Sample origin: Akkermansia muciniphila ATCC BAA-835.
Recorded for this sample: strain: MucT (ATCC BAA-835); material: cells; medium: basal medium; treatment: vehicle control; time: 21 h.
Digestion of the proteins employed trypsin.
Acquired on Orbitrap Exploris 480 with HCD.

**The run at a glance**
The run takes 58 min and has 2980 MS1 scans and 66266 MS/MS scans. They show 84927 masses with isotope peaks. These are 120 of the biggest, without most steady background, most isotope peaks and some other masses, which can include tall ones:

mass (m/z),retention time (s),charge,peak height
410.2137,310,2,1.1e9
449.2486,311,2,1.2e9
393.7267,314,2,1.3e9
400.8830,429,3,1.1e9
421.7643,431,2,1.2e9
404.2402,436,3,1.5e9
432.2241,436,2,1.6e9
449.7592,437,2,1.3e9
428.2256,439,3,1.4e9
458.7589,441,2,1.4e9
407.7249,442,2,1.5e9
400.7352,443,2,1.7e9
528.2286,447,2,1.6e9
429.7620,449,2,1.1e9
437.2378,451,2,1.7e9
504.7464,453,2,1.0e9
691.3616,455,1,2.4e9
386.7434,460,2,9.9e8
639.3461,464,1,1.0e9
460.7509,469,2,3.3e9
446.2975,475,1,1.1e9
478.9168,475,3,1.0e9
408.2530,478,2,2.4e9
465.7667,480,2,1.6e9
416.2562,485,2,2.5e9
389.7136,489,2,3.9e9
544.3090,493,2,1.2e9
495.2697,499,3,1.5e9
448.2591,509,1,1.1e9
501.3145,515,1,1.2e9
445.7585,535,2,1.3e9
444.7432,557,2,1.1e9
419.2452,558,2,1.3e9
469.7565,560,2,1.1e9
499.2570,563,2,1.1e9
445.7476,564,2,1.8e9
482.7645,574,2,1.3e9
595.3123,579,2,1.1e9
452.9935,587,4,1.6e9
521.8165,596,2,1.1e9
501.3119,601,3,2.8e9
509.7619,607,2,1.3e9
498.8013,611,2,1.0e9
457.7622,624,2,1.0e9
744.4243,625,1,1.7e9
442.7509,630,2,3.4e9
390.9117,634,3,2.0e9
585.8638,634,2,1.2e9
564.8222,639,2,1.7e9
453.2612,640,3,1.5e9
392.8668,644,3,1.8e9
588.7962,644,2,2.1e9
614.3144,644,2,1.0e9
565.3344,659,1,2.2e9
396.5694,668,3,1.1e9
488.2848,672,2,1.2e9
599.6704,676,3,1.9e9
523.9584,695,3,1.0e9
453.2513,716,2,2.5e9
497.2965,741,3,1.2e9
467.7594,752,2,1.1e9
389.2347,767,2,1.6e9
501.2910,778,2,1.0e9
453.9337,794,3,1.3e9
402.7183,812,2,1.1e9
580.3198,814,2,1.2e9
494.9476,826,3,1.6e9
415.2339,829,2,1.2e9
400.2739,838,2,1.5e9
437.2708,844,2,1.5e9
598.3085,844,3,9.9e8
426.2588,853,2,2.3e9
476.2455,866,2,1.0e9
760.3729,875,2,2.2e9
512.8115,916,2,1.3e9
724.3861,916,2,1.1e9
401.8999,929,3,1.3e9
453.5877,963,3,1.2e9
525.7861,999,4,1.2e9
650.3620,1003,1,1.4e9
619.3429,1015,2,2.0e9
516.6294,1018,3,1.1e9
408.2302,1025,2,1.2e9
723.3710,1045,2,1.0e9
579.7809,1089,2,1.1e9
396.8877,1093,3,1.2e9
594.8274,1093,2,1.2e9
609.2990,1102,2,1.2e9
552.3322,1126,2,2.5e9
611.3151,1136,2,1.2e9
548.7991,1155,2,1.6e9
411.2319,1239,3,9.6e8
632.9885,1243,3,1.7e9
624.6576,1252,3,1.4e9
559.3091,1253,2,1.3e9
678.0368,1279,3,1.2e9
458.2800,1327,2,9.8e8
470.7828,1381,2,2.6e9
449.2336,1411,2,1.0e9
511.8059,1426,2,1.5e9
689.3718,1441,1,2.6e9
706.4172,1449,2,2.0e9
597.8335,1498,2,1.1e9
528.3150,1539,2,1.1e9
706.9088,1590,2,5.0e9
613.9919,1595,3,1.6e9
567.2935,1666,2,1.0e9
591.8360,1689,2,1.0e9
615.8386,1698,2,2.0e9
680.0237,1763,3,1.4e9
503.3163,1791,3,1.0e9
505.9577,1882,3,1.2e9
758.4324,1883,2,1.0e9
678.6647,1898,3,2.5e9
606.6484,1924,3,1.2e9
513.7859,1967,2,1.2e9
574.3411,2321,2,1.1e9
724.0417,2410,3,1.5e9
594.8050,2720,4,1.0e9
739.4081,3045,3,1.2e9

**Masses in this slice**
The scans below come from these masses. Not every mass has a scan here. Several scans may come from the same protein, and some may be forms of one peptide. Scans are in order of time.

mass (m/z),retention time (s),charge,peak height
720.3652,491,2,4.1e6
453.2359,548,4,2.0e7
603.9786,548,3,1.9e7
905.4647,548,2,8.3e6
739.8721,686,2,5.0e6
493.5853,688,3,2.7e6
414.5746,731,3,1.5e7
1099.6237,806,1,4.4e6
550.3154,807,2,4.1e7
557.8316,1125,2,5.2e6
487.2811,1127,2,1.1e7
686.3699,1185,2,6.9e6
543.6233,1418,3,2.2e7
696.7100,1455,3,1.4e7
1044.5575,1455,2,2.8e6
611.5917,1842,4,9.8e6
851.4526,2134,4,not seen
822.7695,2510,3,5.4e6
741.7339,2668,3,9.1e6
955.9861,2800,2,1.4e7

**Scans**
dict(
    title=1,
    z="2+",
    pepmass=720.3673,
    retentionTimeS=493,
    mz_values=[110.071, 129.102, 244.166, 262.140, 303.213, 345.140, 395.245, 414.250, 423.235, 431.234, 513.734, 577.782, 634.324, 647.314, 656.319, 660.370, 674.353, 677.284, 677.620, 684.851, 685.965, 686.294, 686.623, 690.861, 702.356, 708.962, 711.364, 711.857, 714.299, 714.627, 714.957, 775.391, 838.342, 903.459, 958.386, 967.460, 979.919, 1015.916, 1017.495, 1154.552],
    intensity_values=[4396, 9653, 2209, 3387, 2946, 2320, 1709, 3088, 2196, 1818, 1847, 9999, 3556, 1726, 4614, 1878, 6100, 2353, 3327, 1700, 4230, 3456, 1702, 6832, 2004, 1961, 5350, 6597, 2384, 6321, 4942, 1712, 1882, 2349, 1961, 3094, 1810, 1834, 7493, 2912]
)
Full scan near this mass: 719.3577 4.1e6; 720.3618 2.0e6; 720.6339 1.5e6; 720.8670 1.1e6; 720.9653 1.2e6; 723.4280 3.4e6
Peak assignments: 303.213 y2 +RK; 660.370 y5 +EID; 775.391 y6 +D; 903.459 y7 +Q; 1017.495 y8 +N; 1154.552 y9 +H; 577.782 y9++; 634.324 y10++ +L; 684.851 y11++ +T; 423.235 b4; 647.314 b11++; 129.102 y1-H2O; 711.364 precursor-H2O++; 711.857 precursor-NH3++; 110.071 H immonium
Plausible peptides:
- ATLHNQDEIDRK - almost certain

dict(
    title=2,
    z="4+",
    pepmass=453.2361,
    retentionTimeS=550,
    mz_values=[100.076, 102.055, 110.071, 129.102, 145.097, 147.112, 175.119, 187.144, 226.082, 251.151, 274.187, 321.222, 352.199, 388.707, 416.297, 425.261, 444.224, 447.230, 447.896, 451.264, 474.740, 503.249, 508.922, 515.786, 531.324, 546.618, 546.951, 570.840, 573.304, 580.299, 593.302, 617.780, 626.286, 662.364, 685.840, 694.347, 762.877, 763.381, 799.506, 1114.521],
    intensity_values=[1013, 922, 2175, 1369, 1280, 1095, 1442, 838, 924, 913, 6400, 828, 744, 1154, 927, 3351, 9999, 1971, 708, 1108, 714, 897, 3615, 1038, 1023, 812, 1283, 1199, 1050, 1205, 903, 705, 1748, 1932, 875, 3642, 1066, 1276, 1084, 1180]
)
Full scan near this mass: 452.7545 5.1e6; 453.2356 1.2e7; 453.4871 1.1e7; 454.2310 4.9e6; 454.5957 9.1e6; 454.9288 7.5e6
Peak assignments: 175.119 y1 +R; 274.187 y2 +V; 451.264 y7++; 515.786 y8++ +E; 573.304 y9++ +D; 694.347 y11++ +NQ; 762.877 y12++ +H; 508.922 y12+++; 546.618 y13+++ +L; 580.299 y14+++ +T; 685.840 y11-NH3++; 145.097 a2; 352.199 int TLH; 102.055 E immonium; 110.071 H immonium; 546.951 y13+++ 13C; 763.381 y12++ 13C
Plausible peptides:
- ATLHNQDEIDRKDVR - almost certain

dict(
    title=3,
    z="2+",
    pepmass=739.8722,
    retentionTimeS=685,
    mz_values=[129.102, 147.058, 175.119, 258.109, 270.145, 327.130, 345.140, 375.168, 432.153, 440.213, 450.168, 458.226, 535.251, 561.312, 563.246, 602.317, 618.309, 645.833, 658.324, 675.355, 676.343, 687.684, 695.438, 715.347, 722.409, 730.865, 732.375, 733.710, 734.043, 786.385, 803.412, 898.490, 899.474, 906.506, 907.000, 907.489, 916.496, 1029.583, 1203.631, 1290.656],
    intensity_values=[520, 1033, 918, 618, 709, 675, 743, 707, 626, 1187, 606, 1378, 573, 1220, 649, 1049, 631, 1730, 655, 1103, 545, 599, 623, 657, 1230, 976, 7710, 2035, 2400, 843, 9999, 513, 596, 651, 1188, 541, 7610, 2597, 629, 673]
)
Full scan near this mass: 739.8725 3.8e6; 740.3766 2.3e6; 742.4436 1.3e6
Peak assignments: 175.119 y1 +R; 561.312 y6; 675.355 y7 +N; 732.375 y8 +G; 803.412 y9 +A; 916.496 y10 +L; 1029.583 y11 +L; 1203.631 y12 +C[+71.0371]; 602.317 y12++; 1290.656 y13 +S; 645.833 y13++; 450.168 b4; 563.246 b5 +L; 676.343 b6 +L; 715.347 y8-NH3; 898.490 y10-H2O; 899.474 y10-NH3; 258.109 b3-H2O; 432.153 b4-H2O; 658.324 b6-H2O; 786.385 b8-H2O; 730.865 precursor-H2O++; 375.168 int SC[+71.0371]L
Plausible peptides:
- STSC[+71.0371]LLAGNGGGSKR - highly likely

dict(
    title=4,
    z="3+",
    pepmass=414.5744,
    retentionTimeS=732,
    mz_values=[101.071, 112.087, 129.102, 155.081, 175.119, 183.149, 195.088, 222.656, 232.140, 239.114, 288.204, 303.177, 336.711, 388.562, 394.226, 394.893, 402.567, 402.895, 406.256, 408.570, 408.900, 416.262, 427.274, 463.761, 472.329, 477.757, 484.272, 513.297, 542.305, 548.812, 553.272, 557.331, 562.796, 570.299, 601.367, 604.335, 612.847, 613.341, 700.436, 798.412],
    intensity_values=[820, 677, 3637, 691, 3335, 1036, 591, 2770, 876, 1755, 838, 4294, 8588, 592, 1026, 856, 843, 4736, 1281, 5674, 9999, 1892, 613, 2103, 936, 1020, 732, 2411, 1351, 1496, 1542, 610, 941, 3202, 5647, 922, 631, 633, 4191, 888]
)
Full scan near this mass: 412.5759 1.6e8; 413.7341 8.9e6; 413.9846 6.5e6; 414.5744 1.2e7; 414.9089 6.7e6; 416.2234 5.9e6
Peak assignments: 175.119 y1 +R; 288.204 y2 +L; 222.656 y3++ +R; 336.711 y5++ +ID; 394.226 y6++ +D; 557.331 y9++ +AVR; 570.299 b5; 798.412 b7 +ID; 477.757 b8++ +R; 427.274 y3-NH3; 542.305 y4-NH3; 463.761 y7-NH3++; 513.297 y8-NH3++; 548.812 y9-NH3++; 553.272 b5-NH3; 101.071 a1; 408.570 precursor-H2O+++; 408.900 precursor-NH3+++; 112.087 R-NH3 immonium
Plausible peptides:
- QAVRDIDRLR - almost certain

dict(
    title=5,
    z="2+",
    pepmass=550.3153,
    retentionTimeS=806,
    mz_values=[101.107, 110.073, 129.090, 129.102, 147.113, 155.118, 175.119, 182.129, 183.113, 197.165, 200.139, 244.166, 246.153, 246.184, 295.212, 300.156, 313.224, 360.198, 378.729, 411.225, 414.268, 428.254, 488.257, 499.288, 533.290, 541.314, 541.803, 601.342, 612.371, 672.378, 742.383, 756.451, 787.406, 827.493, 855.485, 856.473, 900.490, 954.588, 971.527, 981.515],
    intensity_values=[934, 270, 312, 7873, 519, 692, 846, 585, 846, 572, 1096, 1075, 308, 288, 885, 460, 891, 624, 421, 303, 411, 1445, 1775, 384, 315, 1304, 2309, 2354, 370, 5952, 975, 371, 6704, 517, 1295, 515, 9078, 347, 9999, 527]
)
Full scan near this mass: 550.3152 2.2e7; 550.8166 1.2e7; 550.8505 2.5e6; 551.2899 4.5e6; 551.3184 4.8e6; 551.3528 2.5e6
Peak assignments: 175.119 y1 +R; 246.153 y2 +A; 360.198 y3 +N; 488.257 y4 +Q; 601.342 y5 +L; 672.378 y6 +A; 787.406 y7 +D; 900.490 y8 +L; 971.527 y9 +A; 200.139 b2 +KA; 313.224 b3 +L; 428.254 b4 +D; 499.288 b5 +A; 612.371 b6 +L; 182.129 b2-H2O; 183.113 b2-NH3; 295.212 b3-H2O; 411.225 b4-NH3; 101.107 a1; 541.314 precursor-H2O++; 541.803 precursor-NH3++; 300.156 int ALD
Plausible peptides:
- KALDALQNAR - almost certain

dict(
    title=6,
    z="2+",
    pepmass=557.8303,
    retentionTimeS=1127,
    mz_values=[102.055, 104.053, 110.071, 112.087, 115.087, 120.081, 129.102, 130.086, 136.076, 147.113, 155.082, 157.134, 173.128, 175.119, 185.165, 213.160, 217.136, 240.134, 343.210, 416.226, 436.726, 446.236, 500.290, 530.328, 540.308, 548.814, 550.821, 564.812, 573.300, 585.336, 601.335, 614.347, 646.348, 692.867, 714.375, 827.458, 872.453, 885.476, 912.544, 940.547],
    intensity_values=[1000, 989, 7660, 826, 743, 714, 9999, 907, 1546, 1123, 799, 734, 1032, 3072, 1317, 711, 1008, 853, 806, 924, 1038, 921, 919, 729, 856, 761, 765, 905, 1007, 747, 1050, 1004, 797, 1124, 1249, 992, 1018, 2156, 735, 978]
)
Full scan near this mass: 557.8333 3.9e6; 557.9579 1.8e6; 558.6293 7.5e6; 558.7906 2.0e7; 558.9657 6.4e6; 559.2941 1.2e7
Peak assignments: 175.119 y1 +R; 530.328 y4 +ELL; 213.160 b2 +VI; 585.336 b5 +TRD; 714.375 b6 +E; 827.458 b7 +L; 940.547 b8 +L; 885.476 y7-NH3; 185.165 a2; 102.055 E immonium; 112.087 R-NH3 immonium
Plausible peptides:
- VITRDELLR - highly likely

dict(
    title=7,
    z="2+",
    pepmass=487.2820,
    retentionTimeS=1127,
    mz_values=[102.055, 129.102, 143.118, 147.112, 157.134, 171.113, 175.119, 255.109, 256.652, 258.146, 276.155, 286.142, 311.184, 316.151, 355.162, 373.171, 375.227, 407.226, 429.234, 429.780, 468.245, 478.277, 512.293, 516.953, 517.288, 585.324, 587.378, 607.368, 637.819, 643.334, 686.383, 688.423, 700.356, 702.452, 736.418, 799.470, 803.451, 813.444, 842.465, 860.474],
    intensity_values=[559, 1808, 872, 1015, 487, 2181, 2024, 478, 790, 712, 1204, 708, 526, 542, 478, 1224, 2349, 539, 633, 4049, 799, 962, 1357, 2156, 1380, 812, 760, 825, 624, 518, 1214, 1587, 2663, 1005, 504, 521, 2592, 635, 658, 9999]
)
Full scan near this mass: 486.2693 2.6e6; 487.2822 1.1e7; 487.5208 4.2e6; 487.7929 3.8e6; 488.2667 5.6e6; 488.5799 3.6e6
Peak assignments: 147.112 y1 +K; 276.155 y2 +E; 375.227 y3 +V; 587.378 y5 +VL; 688.423 y6 +T; 803.451 y7 +D; 860.474 y8 +G; 171.113 b2 +IG; 286.142 b3 +D; 129.102 y1-H2O; 842.465 y8-H2O; 468.245 b5-H2O; 143.118 a2; 258.146 a3; 478.277 precursor-H2O++; 316.151 int DTV; 373.171 int GDTV; 429.234 int DTVL; 102.055 E immonium
Plausible peptides:
- IGDTVLVEK - almost certain

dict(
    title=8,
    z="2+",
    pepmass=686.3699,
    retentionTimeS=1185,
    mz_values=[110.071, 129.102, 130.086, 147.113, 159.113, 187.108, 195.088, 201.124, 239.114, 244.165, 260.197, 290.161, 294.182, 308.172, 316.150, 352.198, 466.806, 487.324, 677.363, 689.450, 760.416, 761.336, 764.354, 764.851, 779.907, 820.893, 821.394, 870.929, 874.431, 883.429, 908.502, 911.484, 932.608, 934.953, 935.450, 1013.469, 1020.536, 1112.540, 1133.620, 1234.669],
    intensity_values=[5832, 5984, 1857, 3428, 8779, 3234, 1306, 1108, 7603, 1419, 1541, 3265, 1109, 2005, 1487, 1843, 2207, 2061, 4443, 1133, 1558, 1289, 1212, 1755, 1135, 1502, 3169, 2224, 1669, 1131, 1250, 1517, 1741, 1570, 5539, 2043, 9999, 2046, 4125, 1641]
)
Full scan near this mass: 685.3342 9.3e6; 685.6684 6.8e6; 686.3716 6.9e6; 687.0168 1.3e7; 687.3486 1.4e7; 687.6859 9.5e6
Peak assignments: 147.113 y1 +K; 260.197 y2 +I; 487.324 y5 +GAV; 760.416 y8 +GTD; 1020.536 y10 +PY; 1133.620 y11 +L; 1234.669 y12 +T; 239.114 b2 +HT; 352.198 b3 +L; 1013.469 b10; 1112.540 b11 +V; 129.102 y1-H2O; 130.086 y1-NH3; 677.363 precursor-H2O++; 110.071 H immonium
Plausible peptides:
- HTLPYGTDGAVIK - almost certain

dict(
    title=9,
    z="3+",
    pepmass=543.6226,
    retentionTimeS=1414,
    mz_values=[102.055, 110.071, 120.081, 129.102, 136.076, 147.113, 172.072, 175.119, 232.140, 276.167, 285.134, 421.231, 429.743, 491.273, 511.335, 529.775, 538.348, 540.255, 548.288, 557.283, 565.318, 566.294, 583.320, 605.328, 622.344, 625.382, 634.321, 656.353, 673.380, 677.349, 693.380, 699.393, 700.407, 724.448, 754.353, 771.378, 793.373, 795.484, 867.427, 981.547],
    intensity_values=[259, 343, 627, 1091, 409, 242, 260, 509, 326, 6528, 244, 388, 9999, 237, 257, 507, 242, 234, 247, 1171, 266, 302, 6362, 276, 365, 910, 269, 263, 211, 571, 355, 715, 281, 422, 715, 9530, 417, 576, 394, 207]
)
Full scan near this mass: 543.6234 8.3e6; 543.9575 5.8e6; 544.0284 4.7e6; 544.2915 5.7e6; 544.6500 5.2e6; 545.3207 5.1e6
Peak assignments: 175.119 y1 +R; 276.167 y2 +T; 605.328 y5 +LTD; 429.743 y7++ +PR; 557.283 b4; 656.353 b5 +V; 771.378 b6 +D; 677.349 b11++; 421.231 y7-NH3++; 120.081 b2-NH3++; 540.255 b4-NH3; 754.353 b6-NH3; 583.320 int PRLTD
Plausible peptides:
- RVWDVDPRLTDTR - almost certain
Probably mixed in: KKYDEELDGNGEAVSHLLR [z=4] - 538.348 y4; 625.382 y5; 724.448 y6; 793.373 b6; 795.484 y7; 981.547 y9

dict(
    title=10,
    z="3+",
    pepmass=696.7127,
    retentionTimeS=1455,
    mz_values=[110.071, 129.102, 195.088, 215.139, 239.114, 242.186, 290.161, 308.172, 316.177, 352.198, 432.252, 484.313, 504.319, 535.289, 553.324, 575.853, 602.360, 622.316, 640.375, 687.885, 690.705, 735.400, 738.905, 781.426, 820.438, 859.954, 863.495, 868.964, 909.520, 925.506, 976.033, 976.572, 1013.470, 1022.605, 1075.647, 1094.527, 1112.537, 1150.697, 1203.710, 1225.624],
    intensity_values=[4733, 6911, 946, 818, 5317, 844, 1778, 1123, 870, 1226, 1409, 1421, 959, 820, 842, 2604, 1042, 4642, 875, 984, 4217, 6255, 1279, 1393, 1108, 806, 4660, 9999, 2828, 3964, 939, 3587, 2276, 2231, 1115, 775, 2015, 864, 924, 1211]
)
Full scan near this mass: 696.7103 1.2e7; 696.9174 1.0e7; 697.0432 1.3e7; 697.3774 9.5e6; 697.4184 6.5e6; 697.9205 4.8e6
Against scan 8, this peptide measures about 716.39 Da heavier. The peaks in common include scan 8's b2, b3, b10 and b11. Shifted by that mass: that scan's y1 to 863.495 (y8 here), y2 to 976.572 (y9 here), y5 to 1203.710 (y12 here).
Peak assignments: 535.289 y5; 622.316 y6 +S; 735.400 y7 +I; 863.495 y8 +K; 432.252 y8++; 976.572 y9 +I; 1075.647 y10 +V; 1203.710 y12 +GA; 602.360 y12++; 738.905 y15++ +GTD; 820.438 y16++ +Y; 868.964 y17++ +P; 925.506 y18++ +L; 976.033 y19++ +T; 239.114 b2 +HT; 352.198 b3 +L; 1013.470 b10; 1112.537 b11 +V; 1225.624 b12 +I; 859.954 y17-H2O++; 1094.527 b11-H2O; 690.705 precursor-H2O+++; 215.139 int TL; 242.186 int IK; 110.071 H immonium
Plausible peptides:
- HTLPYGTDGAVIKISSTATR - almost certain
Probably mixed in: LEKIKYNPFLK [z=2] - 484.313 b4; 504.319 y4; 781.426 y6; 909.520 y7; 1022.605 y8; 1150.697 y9

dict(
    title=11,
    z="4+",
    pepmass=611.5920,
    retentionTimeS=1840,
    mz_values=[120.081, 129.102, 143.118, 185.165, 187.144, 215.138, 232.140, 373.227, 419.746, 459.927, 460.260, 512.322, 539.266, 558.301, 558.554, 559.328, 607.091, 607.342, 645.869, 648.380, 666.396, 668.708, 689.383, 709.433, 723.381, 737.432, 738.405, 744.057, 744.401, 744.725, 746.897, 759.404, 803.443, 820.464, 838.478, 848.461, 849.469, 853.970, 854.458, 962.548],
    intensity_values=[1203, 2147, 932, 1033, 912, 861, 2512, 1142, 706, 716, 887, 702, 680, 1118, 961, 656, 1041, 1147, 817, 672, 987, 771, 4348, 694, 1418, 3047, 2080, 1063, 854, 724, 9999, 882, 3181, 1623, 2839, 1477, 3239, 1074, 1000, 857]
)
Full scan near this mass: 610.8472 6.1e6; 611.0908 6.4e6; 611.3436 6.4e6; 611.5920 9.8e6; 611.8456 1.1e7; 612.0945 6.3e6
Peak assignments: 232.140 y2 +GR; 723.381 y6; 645.869 y11++; 689.383 y12++ +S; 459.927 y12+++; 746.897 y13++ +D; 803.443 y14++ +L; 853.970 y15++ +T; 512.322 b4; 666.396 b6 +PG; 737.432 b7 +A; 838.478 b8 +T; 419.746 b8++; 648.380 b6-H2O; 820.464 b8-H2O; 215.138 a2; 709.433 a7; 607.091 precursor-H2O++++; 607.342 precursor-NH3++++; 120.081 F immonium; 460.260 y12+++ 13C
Plausible peptides:
- EIRIPGATLDSANRLITFKDGR - highly likely

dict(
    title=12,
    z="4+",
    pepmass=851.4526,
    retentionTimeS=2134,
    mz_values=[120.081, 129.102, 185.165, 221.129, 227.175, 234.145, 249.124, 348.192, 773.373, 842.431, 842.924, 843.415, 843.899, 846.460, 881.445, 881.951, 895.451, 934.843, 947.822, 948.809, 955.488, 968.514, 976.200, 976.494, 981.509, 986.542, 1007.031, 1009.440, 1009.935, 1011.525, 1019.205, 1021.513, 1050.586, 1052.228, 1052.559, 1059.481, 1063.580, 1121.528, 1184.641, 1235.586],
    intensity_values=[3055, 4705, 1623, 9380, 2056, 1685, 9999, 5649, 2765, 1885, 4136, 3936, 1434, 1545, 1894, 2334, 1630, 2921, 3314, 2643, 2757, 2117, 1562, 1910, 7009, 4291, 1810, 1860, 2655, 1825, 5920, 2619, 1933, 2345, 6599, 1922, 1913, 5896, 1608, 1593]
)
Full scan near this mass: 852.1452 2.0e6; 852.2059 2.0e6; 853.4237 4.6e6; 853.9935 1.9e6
Peak assignments: 234.145 y2 +SK; 1184.641 y13; 947.822 y27+++; 981.509 y28+++ +T; 1019.205 y29+++ +I; 1052.228 y30+++ +V; 249.124 b2 +TF; 348.192 b3 +V; 129.102 y1-H2O; 221.129 a2; 120.081 F immonium; 1052.559 y30+++ 13C
Plausible peptides:
- TFVITGTLSHPRDYFEQLIASHGGKATGAISK - about even

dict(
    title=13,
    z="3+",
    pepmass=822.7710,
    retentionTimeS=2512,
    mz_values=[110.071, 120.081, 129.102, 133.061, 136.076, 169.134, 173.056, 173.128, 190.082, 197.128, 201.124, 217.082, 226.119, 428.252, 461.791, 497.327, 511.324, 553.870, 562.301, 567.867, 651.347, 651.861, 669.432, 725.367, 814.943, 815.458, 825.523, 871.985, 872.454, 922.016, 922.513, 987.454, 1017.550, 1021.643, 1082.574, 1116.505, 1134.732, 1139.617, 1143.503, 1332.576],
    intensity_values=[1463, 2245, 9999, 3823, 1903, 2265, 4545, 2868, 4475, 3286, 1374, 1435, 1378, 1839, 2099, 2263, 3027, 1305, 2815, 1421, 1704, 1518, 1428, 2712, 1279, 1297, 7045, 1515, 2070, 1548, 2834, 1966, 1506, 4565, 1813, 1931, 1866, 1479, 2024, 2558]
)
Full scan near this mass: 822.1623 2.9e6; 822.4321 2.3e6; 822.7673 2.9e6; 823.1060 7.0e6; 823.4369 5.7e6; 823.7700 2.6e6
Peak assignments: 133.061 y1 +N; 190.082 y2 +G; 562.301 y5 +KMI; 725.367 y6 +Y; 987.454 y8 +DF; 1116.505 y9 +E; 1332.576 y11 +SE; 428.252 b4; 669.432 b6 +KL; 825.523 b8 +GV; 461.791 b9++ +P; 1021.643 b10 +V; 511.324 b10++; 1134.732 b11 +I; 567.867 b11++; 1082.574 b19++; 173.056 y2-NH3; 226.119 b2-H2O; 169.134 int VP-CO; 173.128 int IS-CO; 197.128 int VP; 201.124 int IS; 217.082 int SE; 120.081 F immonium; 136.076 Y immonium
Plausible peptides:
- DKALKLGVPVISEEDFYKMIGN - almost certain

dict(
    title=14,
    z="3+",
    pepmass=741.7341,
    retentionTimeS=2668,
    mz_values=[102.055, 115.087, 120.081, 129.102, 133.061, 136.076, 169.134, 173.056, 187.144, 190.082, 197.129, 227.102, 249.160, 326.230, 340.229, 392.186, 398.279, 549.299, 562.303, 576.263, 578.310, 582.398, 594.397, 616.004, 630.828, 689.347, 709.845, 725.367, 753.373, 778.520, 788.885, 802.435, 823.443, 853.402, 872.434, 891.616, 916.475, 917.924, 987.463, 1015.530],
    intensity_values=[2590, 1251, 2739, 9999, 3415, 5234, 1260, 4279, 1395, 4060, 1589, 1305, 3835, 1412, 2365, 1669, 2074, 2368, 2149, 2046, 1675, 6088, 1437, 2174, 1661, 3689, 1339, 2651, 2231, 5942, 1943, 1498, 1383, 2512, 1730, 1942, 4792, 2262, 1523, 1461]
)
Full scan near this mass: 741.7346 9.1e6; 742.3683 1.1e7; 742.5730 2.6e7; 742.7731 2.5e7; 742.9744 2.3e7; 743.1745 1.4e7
Compared with scan 13, this peptide measures about 243.11 Da lighter. Shared peaks include scan 13's y1, y2, y5, y6 and y8. Shifted by that mass, divided by the ion's charge: scan 13's b8 to 582.398 (b6 here), b9++ to 340.229 (b7++ here), b10 to 778.520 (b8 here).
Peak assignments: 133.061 y1 +N; 190.082 y2 +G; 562.303 y5 +KMI; 725.367 y6 +Y; 872.434 y7 +F; 987.463 y8 +D; 582.398 b6; 340.229 b7++ +P; 778.520 b8 +V; 173.056 y2-NH3; 169.134 int VP-CO; 197.129 int VP; 398.279 int KLGV; 102.055 E immonium; 120.081 F immonium; 136.076 Y immonium
Plausible peptides:
- ALKLGVPVISEEDFYKMIGN - almost certain

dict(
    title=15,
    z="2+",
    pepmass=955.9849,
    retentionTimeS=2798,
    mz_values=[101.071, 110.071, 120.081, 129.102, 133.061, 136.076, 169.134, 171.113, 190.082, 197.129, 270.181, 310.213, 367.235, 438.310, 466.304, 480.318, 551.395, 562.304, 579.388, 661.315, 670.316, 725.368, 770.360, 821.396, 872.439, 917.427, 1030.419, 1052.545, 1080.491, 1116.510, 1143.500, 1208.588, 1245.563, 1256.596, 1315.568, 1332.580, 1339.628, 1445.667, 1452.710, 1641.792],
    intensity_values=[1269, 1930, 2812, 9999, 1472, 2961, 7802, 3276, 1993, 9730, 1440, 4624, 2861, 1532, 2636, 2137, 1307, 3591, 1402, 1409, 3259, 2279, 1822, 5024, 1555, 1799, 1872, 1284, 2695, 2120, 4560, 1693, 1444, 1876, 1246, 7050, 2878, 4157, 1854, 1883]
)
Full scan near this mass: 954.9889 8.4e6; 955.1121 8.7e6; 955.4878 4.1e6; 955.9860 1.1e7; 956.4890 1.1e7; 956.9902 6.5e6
Relative to scan 14, this peptide measures about 312.23 Da lighter. Recurring here: scan 14's y1, y2, y5, y6 and y7. Shifted by that mass: that scan's b6 to 270.181 (b3 here), b8 to 466.304 (b5 here).
Peak assignments: 133.061 y1 +N; 190.082 y2 +G; 562.304 y5 +KMI; 725.368 y6 +Y; 872.439 y7 +F; 1116.510 y9 +ED; 1245.563 y10 +E; 1332.580 y11 +S; 1445.667 y12 +I; 1641.792 y14 +PV; 821.396 y14++; 171.113 b2 +LG; 270.181 b3 +V; 367.235 b4 +P; 466.304 b5 +V; 579.388 b6 +I; 1315.568 y11-NH3; 438.310 a5; 551.395 a6; 169.134 int VP-CO; 197.129 int VP; 310.213 int PVI; 120.081 F immonium; 136.076 Y immonium
Plausible peptides:
- LGVPVISEEDFYKMIGN - almost certain

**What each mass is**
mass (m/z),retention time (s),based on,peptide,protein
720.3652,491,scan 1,ATLHNQDEIDRK,ligA
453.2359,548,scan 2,ATLHNQDEIDRKDVR,ligA
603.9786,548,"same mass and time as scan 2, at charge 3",ATLHNQDEIDRKDVR,ligA
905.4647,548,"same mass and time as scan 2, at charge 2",ATLHNQDEIDRKDVR,ligA
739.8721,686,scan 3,STSC[+71.0371]LLAGNGGGSKR,ligA
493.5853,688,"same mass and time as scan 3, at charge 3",STSC[+71.0371]LLAGNGGGSKR,ligA
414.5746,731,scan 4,QAVRDIDRLR,ligA
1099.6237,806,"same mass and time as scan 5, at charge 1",KALDALQNAR,ligA
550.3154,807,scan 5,KALDALQNAR,ligA
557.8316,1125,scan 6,VITRDELLR,"Two component transcriptional regulator, winged helix family (B2UMJ0)"
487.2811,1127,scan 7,IGDTVLVEK,ligA
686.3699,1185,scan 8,HTLPYGTDGAVIK,ligA
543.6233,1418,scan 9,RVWDVDPRLTDTR,"Two component transcriptional regulator, winged helix family (B2UMJ0)"
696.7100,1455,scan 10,HTLPYGTDGAVIKISSTATR,ligA
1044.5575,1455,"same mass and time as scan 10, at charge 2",HTLPYGTDGAVIKISSTATR,ligA
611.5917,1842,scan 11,EIRIPGATLDSANRLITFKDGR,"Two component transcriptional regulator, winged helix family (B2UMJ0)"
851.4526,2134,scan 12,TFVITGTLSHPRDYFEQLIASHGGKATGAISK (uncertain),"ligA, if the peptide is right"
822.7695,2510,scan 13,DKALKLGVPVISEEDFYKMIGN,ligA
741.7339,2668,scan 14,ALKLGVPVISEEDFYKMIGN,ligA
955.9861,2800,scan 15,LGVPVISEEDFYKMIGN,ligA

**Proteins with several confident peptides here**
- Scans 1, 2, 3, 4, 5, 7, 8, 10, 13, 14 and 15: 11 peptides of DNA ligase (ligA, B2UL69). These scans cover residues 313-342, 401-424, 551-560 and 758-794 of its 794 residues. Scan 12 may belong here too.
- Scans 6, 9 and 11: 3 peptides of Two component transcriptional regulator, winged helix family (Amuc_1728, B2UMJ0). These scans cover residues 133-154 and 176-197 of its 234 residues.